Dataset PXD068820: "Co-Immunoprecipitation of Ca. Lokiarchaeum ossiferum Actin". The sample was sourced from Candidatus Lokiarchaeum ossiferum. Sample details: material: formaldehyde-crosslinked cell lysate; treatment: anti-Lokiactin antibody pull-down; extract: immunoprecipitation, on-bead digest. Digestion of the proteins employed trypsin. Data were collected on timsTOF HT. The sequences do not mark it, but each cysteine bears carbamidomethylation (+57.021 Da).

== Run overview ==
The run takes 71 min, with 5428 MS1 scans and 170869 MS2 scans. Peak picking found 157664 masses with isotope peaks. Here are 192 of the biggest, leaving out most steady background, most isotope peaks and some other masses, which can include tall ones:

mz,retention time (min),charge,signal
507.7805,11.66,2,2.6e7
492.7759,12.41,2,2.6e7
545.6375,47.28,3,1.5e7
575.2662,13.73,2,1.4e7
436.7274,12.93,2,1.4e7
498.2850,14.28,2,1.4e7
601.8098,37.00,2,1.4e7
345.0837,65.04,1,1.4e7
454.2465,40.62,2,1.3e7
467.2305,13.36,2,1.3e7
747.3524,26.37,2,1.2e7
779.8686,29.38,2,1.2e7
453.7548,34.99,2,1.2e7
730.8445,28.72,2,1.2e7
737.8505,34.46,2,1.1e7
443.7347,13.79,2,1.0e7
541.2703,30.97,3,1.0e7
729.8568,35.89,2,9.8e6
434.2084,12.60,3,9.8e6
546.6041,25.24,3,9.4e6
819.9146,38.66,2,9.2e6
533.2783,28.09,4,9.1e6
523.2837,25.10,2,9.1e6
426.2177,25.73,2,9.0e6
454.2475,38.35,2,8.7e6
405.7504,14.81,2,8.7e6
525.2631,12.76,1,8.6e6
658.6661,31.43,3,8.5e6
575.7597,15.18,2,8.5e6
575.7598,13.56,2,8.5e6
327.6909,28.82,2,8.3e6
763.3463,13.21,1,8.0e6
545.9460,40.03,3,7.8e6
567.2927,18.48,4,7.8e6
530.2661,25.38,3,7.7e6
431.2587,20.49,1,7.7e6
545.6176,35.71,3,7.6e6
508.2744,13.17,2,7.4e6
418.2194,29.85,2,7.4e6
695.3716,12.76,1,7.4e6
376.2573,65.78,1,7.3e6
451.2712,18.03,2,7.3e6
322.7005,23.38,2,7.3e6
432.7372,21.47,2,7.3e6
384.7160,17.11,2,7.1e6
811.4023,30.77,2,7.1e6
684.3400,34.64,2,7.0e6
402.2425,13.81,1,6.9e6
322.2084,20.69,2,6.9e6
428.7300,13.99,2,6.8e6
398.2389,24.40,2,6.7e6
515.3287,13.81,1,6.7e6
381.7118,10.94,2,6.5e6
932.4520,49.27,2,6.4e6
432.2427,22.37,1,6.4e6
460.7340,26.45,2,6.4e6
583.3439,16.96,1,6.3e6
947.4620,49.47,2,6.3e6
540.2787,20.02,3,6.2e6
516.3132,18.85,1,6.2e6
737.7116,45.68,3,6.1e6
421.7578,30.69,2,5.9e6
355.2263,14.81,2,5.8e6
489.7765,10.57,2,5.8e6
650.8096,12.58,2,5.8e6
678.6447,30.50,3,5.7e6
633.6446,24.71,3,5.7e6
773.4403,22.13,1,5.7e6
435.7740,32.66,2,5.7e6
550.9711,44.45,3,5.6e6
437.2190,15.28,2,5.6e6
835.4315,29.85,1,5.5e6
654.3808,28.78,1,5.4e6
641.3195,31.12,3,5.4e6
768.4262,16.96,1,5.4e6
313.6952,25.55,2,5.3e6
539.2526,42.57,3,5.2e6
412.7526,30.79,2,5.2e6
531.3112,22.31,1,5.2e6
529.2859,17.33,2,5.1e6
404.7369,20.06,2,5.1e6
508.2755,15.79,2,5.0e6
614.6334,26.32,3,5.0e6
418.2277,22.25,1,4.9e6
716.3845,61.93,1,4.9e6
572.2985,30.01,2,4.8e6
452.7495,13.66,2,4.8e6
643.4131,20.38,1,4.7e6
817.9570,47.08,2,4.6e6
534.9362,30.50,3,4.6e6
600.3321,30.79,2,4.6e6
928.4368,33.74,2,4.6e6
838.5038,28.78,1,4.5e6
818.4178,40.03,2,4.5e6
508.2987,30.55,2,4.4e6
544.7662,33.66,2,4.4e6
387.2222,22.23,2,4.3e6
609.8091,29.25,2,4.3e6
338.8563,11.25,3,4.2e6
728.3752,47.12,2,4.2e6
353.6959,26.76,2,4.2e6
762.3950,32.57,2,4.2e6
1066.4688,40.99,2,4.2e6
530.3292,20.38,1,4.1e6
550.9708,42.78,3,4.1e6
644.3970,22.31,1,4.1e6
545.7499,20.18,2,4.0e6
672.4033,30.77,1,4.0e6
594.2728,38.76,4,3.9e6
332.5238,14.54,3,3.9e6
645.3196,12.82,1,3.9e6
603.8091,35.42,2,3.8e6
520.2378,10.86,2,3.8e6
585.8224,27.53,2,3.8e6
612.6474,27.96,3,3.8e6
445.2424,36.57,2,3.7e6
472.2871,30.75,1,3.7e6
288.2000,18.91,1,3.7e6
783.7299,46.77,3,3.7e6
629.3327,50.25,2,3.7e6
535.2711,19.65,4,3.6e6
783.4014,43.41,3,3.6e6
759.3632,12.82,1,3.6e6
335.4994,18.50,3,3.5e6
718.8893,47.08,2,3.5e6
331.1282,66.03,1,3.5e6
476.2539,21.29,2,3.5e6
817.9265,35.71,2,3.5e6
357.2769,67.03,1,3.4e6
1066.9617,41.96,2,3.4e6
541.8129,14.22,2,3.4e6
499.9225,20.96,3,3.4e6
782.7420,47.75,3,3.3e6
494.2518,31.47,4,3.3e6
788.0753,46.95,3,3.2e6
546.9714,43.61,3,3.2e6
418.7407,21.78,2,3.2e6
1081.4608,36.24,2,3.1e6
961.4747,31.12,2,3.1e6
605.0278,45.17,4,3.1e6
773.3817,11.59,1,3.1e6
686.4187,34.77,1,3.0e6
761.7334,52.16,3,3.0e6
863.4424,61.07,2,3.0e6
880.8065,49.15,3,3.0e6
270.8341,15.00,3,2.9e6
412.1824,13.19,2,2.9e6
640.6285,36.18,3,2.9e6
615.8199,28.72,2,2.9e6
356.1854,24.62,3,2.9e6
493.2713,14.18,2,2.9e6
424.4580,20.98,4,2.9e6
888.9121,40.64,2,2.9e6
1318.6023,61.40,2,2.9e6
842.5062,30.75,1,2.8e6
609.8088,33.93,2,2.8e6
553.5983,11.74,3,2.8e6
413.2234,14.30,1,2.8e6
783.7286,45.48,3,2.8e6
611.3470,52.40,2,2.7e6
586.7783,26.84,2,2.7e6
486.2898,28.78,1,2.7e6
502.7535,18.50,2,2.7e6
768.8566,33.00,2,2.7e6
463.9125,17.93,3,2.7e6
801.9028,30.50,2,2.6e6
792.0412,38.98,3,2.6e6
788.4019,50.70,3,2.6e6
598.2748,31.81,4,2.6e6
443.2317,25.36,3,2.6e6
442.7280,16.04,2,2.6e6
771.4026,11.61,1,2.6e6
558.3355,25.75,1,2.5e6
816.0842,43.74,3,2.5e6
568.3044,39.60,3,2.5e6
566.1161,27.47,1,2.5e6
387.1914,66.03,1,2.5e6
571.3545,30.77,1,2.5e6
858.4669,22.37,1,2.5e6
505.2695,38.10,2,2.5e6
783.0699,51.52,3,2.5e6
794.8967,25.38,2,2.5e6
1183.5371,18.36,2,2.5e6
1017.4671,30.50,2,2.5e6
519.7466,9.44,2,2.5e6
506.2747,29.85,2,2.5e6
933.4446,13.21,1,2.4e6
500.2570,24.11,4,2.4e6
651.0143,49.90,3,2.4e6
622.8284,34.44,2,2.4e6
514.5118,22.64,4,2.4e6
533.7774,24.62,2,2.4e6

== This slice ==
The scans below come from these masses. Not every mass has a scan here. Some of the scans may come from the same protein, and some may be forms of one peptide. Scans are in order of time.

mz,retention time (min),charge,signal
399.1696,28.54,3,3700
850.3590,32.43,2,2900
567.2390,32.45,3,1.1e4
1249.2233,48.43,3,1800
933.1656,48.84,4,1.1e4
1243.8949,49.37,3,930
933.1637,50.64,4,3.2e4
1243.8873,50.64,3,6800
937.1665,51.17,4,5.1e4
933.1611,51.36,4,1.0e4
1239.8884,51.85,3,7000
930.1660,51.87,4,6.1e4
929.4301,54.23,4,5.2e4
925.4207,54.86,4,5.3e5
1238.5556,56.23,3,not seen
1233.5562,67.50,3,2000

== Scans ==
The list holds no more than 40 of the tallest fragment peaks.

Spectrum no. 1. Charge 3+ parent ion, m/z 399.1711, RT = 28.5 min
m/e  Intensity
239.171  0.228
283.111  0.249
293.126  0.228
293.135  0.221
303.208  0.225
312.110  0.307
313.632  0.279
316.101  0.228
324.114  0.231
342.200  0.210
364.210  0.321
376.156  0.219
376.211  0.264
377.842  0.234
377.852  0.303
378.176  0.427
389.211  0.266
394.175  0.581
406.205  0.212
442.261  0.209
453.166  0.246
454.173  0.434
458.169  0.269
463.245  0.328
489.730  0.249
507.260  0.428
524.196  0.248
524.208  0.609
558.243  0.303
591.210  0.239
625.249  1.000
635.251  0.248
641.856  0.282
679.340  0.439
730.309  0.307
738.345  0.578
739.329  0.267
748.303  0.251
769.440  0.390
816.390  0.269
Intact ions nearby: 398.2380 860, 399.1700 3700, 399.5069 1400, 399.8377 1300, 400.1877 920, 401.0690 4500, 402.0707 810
Fragment annotation: 316.101 y2 +HC | 453.166 y3 +H | 524.208 y4 +A | 625.249 y5 +T | 738.345 y6 +L | 458.169 b3 +M[Oxidation]YF | 394.175 b3-CH4SO | 507.260 b4-CH4SO | 679.340 b6-CH4SO | 283.111 a2
Peptide: M[Oxidation]YFLTAHHC [almost certain]
From: Protease 1 (P15636, Achromobacter lyticus), a common contaminant

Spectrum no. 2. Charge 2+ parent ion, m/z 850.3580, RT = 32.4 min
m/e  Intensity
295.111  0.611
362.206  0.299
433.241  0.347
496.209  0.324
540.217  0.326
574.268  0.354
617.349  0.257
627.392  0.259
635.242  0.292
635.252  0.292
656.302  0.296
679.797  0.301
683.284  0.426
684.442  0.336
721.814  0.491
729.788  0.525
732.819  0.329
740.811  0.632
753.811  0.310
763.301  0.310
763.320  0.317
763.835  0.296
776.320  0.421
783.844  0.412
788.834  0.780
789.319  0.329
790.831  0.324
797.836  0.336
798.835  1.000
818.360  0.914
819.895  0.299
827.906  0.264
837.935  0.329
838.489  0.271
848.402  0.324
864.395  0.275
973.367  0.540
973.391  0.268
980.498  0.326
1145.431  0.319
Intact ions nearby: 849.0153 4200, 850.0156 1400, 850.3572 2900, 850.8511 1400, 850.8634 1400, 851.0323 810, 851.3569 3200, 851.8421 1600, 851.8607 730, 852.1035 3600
Fragment annotation: 973.367 y9 | 1145.431 y11 +TA | 295.111 b2 +MY | 656.302 b5 +FLT | 864.395 b7 +AH | 683.284 b11++ | 797.836 b14++ +GTA | 635.242 y7-CH4SO | 788.834 b14-H2O++ | 818.360 p-CH4SO++ | 362.206 int FLT | 433.241 int FLTA
Peptide: MYFLTAHHCGM[Oxidation]GTAS [highly likely]; alternatively MYFLTAHH[Oxidation]CGMGTAS [less likely]
From: Protease 1 (P15636, Achromobacter lyticus), a common contaminant

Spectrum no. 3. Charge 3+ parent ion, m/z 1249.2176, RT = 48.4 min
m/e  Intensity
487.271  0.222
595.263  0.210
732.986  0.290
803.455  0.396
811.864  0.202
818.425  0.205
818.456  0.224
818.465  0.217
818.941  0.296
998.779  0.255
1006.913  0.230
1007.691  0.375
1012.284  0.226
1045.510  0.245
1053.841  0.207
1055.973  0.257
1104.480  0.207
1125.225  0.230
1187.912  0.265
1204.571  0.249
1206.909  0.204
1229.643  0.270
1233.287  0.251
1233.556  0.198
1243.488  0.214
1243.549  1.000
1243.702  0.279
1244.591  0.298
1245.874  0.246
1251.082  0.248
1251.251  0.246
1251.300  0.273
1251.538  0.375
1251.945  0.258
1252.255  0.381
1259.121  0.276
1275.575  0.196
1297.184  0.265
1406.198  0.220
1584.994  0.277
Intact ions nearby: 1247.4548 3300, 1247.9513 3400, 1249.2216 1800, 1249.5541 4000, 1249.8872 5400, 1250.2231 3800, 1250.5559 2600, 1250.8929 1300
Fragment annotation: nothing assigned
Peptide: unassigned

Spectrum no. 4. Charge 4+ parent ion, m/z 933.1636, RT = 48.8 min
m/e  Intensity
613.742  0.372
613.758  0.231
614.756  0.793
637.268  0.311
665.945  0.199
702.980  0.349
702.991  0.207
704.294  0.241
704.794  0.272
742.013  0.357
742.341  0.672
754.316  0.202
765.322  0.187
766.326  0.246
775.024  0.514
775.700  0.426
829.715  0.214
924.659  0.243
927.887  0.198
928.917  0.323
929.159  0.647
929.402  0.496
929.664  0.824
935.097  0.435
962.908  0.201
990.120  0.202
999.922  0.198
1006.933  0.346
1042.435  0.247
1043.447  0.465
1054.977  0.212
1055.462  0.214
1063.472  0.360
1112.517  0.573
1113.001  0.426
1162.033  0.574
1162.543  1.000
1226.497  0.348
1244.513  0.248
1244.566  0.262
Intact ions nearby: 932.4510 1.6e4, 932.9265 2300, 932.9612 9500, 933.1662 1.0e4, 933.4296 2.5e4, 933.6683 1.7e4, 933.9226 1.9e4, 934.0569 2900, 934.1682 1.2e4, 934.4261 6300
Fragment annotation: 637.268 y5 | 765.322 y6 +Q | 1042.435 y8 +NY | 1244.513 y9 +W[Oxidation] | 704.294 y10++ +Y | 962.908 b18++ | 1112.517 b21++ +SIV | 742.013 b21+++ | 1162.033 b22++ +V | 775.024 b22+++ | 1226.497 y9-H2O | 613.758 y9-H2O++ | 928.917 p-NH3++++ | 704.794 y10++ isotope | 742.341 b21+++ isotope | 1162.543 b22++ isotope
Peptide: MYFLTAHHCGM[Oxidation]GTASTAASIVVYW[Oxidation]NYQNSTCR [less likely]; alternatively M[Oxidation]YFLTAHHCGMGTASTAASIVVYW[Oxidation]NYQNSTCR [less likely]
From: Protease 1 (P15636, Achromobacter lyticus), a common contaminant, if the peptide is right

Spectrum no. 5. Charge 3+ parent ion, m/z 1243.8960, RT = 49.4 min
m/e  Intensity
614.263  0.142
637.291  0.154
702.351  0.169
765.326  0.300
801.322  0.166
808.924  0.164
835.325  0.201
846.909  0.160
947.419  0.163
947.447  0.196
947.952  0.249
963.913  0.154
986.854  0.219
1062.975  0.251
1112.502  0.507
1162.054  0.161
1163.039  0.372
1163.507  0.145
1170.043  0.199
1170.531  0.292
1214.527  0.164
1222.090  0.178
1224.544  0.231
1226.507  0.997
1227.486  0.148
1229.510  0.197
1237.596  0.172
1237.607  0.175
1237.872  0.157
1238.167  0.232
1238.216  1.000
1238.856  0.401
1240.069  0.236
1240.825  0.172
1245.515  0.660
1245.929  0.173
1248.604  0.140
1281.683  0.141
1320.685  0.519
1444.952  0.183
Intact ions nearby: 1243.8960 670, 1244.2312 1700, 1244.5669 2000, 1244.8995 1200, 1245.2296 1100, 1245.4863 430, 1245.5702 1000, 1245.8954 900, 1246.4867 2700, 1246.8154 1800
Fragment annotation: 765.326 y6 | 1170.043 b22++ | 1237.872 p-H2O+++ | 1238.216 p-NH3+++
Peptide: M[Dioxidation]YFLTAHHCGMGTASTAASIVVYWNYQNSTCR [less likely]; alternatively MYFLTAHHCGMGTASTAASIVVYW[Dioxidation]NYQNSTCR [less likely]; alternatively MYFLTAHHCGM[Dioxidation]GTASTAASIVVYWNYQNSTCR [less likely]
From: Protease 1 (P15636, Achromobacter lyticus), a common contaminant, if the peptide is right

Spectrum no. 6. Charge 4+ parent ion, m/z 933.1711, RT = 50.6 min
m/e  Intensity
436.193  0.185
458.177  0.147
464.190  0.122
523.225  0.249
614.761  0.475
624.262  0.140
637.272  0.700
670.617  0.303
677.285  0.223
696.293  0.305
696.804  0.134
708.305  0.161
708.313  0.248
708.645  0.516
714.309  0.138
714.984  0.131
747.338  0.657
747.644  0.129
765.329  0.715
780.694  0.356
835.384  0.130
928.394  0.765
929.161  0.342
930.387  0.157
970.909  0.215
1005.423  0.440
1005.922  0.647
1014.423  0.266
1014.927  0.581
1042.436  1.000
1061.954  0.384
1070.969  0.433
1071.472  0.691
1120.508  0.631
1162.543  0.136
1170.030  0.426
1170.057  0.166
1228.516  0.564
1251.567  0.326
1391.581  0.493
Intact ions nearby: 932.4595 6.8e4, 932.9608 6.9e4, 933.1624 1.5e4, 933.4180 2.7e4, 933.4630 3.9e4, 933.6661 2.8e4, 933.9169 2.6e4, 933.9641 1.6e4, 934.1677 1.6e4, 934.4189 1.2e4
Fragment annotation: 436.193 y3 +TCR | 523.225 y4 +S | 637.272 y5 +N | 765.329 y6 +Q | 928.394 y7 +Y | 1042.436 y8 +N | 1228.516 y9 +W | 614.761 y9++ | 1391.581 y10 +Y | 696.293 y10++ | 458.177 b3 +M[Oxidation]YF | 970.909 b18++ | 1014.423 b19++ +S | 1070.969 b20++ +I | 714.309 b20+++ | 1120.508 b21++ +V | 747.338 b21+++ | 1170.030 b22++ +V | 1251.567 b23++ +Y | 1005.423 b19-H2O++ | 1061.954 b20-H2O++ | 464.190 int YWN | 1005.922 b19-H2O++ isotope | 1014.927 b19++ isotope | 1071.472 b20++ isotope
Peptide: M[Oxidation]YFLTAHHCGM[Oxidation]GTASTAASIVVYWNYQNSTCR [highly likely]
From: Protease 1 (P15636, Achromobacter lyticus), a common contaminant

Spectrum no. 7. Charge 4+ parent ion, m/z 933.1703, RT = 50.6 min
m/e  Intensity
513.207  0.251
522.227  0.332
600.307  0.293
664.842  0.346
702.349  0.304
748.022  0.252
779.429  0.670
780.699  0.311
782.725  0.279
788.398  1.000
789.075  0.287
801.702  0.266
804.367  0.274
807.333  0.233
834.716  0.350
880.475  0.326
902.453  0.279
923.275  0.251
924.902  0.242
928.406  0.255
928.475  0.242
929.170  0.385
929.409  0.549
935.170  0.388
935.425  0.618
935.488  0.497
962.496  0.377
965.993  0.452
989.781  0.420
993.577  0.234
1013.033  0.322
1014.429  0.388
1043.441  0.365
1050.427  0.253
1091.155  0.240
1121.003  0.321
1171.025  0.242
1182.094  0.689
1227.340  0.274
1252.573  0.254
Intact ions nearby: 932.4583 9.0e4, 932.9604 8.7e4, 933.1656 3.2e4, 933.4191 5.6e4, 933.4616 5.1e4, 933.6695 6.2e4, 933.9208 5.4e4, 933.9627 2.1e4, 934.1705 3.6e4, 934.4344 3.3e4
Fragment annotation: nothing assigned
Peptide: no confident match

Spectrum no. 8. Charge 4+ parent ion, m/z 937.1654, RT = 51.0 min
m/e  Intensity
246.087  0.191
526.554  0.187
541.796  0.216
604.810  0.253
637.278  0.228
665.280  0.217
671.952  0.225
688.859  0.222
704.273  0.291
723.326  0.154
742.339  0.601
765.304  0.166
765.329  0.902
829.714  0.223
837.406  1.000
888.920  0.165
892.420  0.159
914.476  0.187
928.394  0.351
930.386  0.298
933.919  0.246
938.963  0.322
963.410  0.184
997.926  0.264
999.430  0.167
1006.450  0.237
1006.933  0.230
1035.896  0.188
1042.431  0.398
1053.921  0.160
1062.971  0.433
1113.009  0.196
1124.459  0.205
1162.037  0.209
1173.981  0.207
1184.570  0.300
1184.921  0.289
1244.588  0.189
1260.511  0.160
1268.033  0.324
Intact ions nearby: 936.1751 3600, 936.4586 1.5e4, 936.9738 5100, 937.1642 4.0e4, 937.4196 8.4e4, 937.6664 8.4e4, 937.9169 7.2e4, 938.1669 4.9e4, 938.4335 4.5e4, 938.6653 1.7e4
Fragment annotation: 637.278 y5 | 765.329 y6 +Q | 928.394 y7 +Y | 1042.431 y8 +N | 1260.511 y9 +W[Dioxidation] | 1062.971 b20++ | 1162.037 b22++ +VV
Peptide: MYFLTAHHCGM[Oxidation]GTASTAASIVVYW[Dioxidation]NYQNSTCR [less likely]; alternatively M[Oxidation]YFLTAHHCGMGTASTAASIVVYW[Dioxidation]NYQNSTCR [less likely]
From: Protease 1 (P15636, Achromobacter lyticus), a common contaminant, if the peptide is right

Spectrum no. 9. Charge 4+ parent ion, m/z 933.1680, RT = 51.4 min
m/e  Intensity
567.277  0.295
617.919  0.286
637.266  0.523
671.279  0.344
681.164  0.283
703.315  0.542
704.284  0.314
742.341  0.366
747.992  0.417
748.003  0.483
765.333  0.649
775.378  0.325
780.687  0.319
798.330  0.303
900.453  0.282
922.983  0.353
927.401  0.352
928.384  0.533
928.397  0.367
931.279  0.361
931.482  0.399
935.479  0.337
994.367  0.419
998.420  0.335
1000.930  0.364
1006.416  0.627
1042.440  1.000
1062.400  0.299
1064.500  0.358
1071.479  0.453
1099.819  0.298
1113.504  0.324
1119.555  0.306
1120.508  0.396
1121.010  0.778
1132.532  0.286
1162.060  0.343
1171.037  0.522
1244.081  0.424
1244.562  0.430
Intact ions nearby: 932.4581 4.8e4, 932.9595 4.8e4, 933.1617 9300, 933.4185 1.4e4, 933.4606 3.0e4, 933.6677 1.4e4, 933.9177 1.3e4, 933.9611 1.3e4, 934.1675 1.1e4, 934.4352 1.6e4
Fragment annotation: 765.333 y6 | 928.397 y7 +Y | 1042.440 y8 +N | 1120.508 b21++ | 1121.010 b21++ isotope
Peptide: MYFLTAHHCGM[Dioxidation]GTASTAASIVVYWNYQNSTCR [less likely]; alternatively MYFLTAHHCGMGTASTAASIVVYW[Dioxidation]NYQNSTCR [less likely]; alternatively M[Dioxidation]YFLTAHHCGMGTASTAASIVVYWNYQNSTCR [less likely]
From: Protease 1 (P15636, Achromobacter lyticus), a common contaminant, if the peptide is right

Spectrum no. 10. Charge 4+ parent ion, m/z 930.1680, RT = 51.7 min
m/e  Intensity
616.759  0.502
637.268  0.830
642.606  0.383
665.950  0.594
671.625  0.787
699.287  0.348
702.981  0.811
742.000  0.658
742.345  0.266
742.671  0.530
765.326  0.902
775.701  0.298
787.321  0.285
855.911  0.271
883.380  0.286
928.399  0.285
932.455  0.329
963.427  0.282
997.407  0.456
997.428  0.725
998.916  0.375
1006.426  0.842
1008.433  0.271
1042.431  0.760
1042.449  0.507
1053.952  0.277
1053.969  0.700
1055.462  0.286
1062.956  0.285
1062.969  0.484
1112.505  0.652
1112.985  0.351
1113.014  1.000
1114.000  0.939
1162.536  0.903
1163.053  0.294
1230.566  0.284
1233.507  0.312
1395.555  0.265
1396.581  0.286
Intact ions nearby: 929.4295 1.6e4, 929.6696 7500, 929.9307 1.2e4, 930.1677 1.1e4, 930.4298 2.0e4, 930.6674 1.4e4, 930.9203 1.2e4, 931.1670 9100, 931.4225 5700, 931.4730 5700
Fragment annotation: 637.268 y5 | 765.326 y6 +Q | 928.399 y7 +Y | 1042.431 y8 +N | 616.759 y9++ +W[Trp->Kynurenin] | 1395.555 y10 +Y | 1006.426 b19++ | 1062.969 b20++ +I | 1112.505 b21++ +V | 742.000 b21+++ | 997.428 b19-H2O++ | 1053.969 b20-H2O++ | 1113.014 b21++ isotope
Peptide: MYFLTAHHCGM[Oxidation]GTASTAASIVVYW[Trp->Kynurenin]NYQNSTCR [less likely]; alternatively M[Oxidation]YFLTAHHCGMGTASTAASIVVYW[Trp->Kynurenin]NYQNSTCR [less likely]
From: Protease 1 (P15636, Achromobacter lyticus), a common contaminant, if the peptide is right

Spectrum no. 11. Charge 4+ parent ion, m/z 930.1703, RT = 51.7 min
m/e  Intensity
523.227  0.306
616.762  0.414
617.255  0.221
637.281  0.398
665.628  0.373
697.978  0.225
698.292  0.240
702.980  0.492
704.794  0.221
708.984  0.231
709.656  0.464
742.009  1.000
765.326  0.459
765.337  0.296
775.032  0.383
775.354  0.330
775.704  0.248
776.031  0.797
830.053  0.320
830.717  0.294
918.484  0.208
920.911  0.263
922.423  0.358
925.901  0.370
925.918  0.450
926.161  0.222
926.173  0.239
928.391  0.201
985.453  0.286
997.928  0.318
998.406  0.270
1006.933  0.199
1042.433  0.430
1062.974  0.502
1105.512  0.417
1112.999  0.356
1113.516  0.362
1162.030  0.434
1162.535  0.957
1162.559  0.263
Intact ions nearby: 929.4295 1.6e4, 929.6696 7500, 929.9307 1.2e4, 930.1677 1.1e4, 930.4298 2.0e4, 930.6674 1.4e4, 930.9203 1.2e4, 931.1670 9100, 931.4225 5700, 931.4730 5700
Fragment annotation: 523.227 y4 | 637.281 y5 +N | 765.326 y6 +Q | 928.391 y7 +Y | 1042.433 y8 +N | 616.762 y9++ +W[Trp->Kynurenin] | 698.292 y10++ +Y | 1062.974 b20++ | 708.984 b20+++ | 742.009 b21+++ +V | 1162.030 b22++ +V | 775.032 b22+++ | 925.901 p-NH3++++ | 1162.535 b22++ isotope
Peptide: MYFLTAHHCGM[Oxidation]GTASTAASIVVYW[Trp->Kynurenin]NYQNSTCR [less likely]; alternatively M[Oxidation]YFLTAHHCGMGTASTAASIVVYW[Trp->Kynurenin]NYQNSTCR [less likely]
From: Protease 1 (P15636, Achromobacter lyticus), a common contaminant, if the peptide is right

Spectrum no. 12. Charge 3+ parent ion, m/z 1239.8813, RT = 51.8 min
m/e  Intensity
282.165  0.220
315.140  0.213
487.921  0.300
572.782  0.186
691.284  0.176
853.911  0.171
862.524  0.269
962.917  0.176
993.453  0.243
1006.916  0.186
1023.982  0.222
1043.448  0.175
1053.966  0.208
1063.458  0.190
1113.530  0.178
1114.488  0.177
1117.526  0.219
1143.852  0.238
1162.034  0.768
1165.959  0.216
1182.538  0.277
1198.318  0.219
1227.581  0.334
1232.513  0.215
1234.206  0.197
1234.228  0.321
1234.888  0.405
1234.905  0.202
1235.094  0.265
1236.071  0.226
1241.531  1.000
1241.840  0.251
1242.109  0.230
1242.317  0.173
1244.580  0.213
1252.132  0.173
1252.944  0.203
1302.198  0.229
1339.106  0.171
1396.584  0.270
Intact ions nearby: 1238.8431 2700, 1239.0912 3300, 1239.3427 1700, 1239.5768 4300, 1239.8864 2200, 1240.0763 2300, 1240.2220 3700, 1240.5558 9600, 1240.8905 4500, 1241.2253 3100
Fragment annotation: 1232.513 y9 | 853.911 y13++ | 962.917 b18++ | 1162.034 b22++ | 1053.966 b20-H2O++ | 1234.206 p-NH3+++
Peptide: M[Oxidation]YFLTAHHCGMGTASTAASIVVYW[Trp->Kynurenin]NYQNSTCR [less likely]; alternatively MYFLTAHHCGM[Oxidation]GTASTAASIVVYW[Trp->Kynurenin]NYQNSTCR [less likely]
From: Protease 1 (P15636, Achromobacter lyticus), a common contaminant, if the peptide is right

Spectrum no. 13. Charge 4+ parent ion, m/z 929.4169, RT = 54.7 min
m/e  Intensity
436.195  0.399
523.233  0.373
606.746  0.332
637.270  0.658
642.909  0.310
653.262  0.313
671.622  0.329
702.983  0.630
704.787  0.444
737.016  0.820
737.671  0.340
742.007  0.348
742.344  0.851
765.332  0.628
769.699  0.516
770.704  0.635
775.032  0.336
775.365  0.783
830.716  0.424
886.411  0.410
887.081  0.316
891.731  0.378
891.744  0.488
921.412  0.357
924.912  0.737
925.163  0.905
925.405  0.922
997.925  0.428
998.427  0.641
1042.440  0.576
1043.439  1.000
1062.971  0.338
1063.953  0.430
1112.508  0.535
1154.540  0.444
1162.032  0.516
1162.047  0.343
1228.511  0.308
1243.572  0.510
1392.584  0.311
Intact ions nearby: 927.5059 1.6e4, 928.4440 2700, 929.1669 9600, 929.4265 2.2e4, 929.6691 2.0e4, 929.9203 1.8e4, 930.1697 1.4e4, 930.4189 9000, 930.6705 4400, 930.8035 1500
Fragment annotation: 436.195 y3 +TCR | 523.233 y4 +S | 637.270 y5 +N | 765.332 y6 +Q | 1042.440 y8 +NY | 1228.511 y9 +W | 1062.971 b20++ | 1112.508 b21++ +V | 742.007 b21+++ | 1162.032 b22++ +V | 775.032 b22+++ | 1243.572 b23++ +Y | 886.411 y14-H2O++ | 924.912 p-NH3++++ | 742.344 b21+++ isotope | 775.365 b22+++ isotope | 925.163 p-NH3++++ isotope | 1043.439 y8 isotope
Peptide: M[Oxidation]YFLTAHHCGMGTASTAASIVVYWNYQNSTCR via the M+1 peak [highly likely]
From: Protease 1 (P15636, Achromobacter lyticus), a common contaminant

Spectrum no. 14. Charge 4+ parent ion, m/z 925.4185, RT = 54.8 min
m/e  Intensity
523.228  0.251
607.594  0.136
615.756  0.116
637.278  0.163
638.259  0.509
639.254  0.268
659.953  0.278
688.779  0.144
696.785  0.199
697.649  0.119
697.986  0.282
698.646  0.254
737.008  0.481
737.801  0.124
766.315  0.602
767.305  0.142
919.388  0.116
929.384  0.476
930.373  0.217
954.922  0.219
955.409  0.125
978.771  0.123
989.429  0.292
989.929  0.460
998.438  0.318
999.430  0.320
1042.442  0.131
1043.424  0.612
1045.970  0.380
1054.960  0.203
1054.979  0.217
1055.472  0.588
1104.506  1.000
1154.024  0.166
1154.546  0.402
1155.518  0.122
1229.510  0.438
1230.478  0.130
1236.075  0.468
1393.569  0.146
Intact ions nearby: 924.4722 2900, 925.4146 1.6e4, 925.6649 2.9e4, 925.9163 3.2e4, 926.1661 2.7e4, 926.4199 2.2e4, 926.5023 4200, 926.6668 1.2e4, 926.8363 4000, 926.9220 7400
Fragment annotation: 523.228 y4 | 638.259 y5 +N[Deamidated] | 766.315 y6 +Q | 929.384 y7 +Y | 1043.424 y8 +N | 1229.510 y9 +W | 696.785 y10++ +Y | 919.388 b17++ | 954.922 b18++ +A | 998.438 b19++ +S | 1054.979 b20++ +I | 1104.506 b21++ +V | 1154.024 b22++ +V | 737.801 y11-NH3++ | 989.429 b19-H2O++ | 1045.970 b20-H2O++ | 989.929 b19-H2O++ isotope
Peptide: MYFLTAHHCGMGTASTAASIVVYWNYQN[Deamidated]STCR [more likely than not]; alternatively MYFLTAHHCGMGTASTAASIVVYWNYQ[Deamidated]NSTCR [less likely]
From: Protease 1 (P15636, Achromobacter lyticus), a common contaminant

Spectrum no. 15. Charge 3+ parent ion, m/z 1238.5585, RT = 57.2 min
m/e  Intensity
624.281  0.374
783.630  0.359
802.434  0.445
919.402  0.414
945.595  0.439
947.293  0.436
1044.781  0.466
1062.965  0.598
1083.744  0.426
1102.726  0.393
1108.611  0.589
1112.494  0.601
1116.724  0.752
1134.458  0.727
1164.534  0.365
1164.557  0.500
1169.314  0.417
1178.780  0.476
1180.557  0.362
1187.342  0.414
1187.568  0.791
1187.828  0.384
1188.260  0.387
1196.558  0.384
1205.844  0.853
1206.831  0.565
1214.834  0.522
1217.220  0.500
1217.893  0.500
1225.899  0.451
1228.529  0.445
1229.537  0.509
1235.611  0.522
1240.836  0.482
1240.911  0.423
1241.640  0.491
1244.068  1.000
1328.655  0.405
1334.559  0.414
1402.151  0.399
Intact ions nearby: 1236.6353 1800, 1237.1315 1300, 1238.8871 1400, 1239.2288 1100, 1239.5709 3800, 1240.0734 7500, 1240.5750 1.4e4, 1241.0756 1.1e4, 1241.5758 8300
Fragment annotation: 1228.529 y9 | 1062.965 b20++ | 1112.494 b21++ +V | 1217.220 p-CH4SO+++ | 1229.537 y9 isotope
Peptide: MYFLTAHHCGM[Oxidation]GTASTAASIVVYWNYQNSTCR [less likely]; alternatively M[Oxidation]YFLTAHHCGMGTASTAASIVVYWNYQNSTCR [less likely]
From: Protease 1 (P15636, Achromobacter lyticus), a common contaminant, if the peptide is right

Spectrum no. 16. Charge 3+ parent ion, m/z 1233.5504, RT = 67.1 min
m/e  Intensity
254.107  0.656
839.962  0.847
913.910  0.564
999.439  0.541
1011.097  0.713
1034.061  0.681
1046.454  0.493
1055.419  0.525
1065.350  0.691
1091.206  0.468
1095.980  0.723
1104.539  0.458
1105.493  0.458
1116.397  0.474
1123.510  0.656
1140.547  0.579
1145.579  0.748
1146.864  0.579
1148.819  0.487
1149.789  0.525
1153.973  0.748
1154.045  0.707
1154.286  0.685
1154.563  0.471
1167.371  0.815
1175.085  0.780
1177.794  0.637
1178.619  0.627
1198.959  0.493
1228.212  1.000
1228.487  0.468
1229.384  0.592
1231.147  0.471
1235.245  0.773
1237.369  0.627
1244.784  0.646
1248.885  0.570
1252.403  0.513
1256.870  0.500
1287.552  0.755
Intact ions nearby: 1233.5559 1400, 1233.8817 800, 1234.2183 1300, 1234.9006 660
Fragment annotation: nothing assigned
Peptide: unidentified

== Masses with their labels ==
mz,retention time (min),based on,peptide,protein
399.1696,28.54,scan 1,M[Oxidation]YFLTAHHC,"Protease 1 (P15636) of Achromobacter lyticus, a contaminant"
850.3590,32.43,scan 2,MYFLTAHHCGM[Oxidation]GTAS (site uncertain),"Protease 1 (P15636) of Achromobacter lyticus, a contaminant"
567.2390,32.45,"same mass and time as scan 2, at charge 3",MYFLTAHHCGM[Oxidation]GTAS (site uncertain),"Protease 1 (P15636) of Achromobacter lyticus, a contaminant"
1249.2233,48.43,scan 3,unassigned,-
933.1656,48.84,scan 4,MYFLTAHHCGM[Oxidation]GTASTAASIVVYW[Oxidation]NYQNSTCR (only a guess),"Protease 1 (P15636) of Achromobacter lyticus, a contaminant, if the peptide is right"
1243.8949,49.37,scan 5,M[Dioxidation]YFLTAHHCGMGTASTAASIVVYWNYQNSTCR (only a guess),"Protease 1 (P15636) of Achromobacter lyticus, a contaminant, if the peptide is right"
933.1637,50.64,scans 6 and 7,M[Oxidation]YFLTAHHCGM[Oxidation]GTASTAASIVVYWNYQNSTCR,"Protease 1 (P15636) of Achromobacter lyticus, a contaminant"
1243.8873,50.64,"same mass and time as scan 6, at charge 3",M[Oxidation]YFLTAHHCGM[Oxidation]GTASTAASIVVYWNYQNSTCR,"Protease 1 (P15636) of Achromobacter lyticus, a contaminant"
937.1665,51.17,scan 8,MYFLTAHHCGM[Oxidation]GTASTAASIVVYW[Dioxidation]NYQNSTCR (only a guess),"Protease 1 (P15636) of Achromobacter lyticus, a contaminant, if the peptide is right"
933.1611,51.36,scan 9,MYFLTAHHCGM[Dioxidation]GTASTAASIVVYWNYQNSTCR (only a guess),"Protease 1 (P15636) of Achromobacter lyticus, a contaminant, if the peptide is right"
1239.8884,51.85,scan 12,M[Oxidation]YFLTAHHCGMGTASTAASIVVYW[Trp->Kynurenin]NYQNSTCR (only a guess),"Protease 1 (P15636) of Achromobacter lyticus, a contaminant, if the peptide is right"
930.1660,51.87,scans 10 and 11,MYFLTAHHCGM[Oxidation]GTASTAASIVVYW[Trp->Kynurenin]NYQNSTCR (only a guess),"Protease 1 (P15636) of Achromobacter lyticus, a contaminant, if the peptide is right"
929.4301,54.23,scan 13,M[Oxidation]YFLTAHHCGMGTASTAASIVVYWNYQNSTCR via the M+1 peak,"Protease 1 (P15636) of Achromobacter lyticus, a contaminant"
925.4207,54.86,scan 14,MYFLTAHHCGMGTASTAASIVVYWNYQN[Deamidated]STCR (site uncertain),"Protease 1 (P15636) of Achromobacter lyticus, a contaminant"
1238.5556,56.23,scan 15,MYFLTAHHCGM[Oxidation]GTASTAASIVVYWNYQNSTCR (only a guess),"Protease 1 (P15636) of Achromobacter lyticus, a contaminant, if the peptide is right"
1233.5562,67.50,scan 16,unassigned,-

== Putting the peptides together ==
- Scans 1, 2, 6, 13 and 14: 3 peptides of Protease 1 (P15636, Achromobacter lyticus), a common contaminant. These scans cover residues 255-286 of its 653 residues. Scans 4, 5, 8, 9, 10, 11, 12 and 15 may belong here too.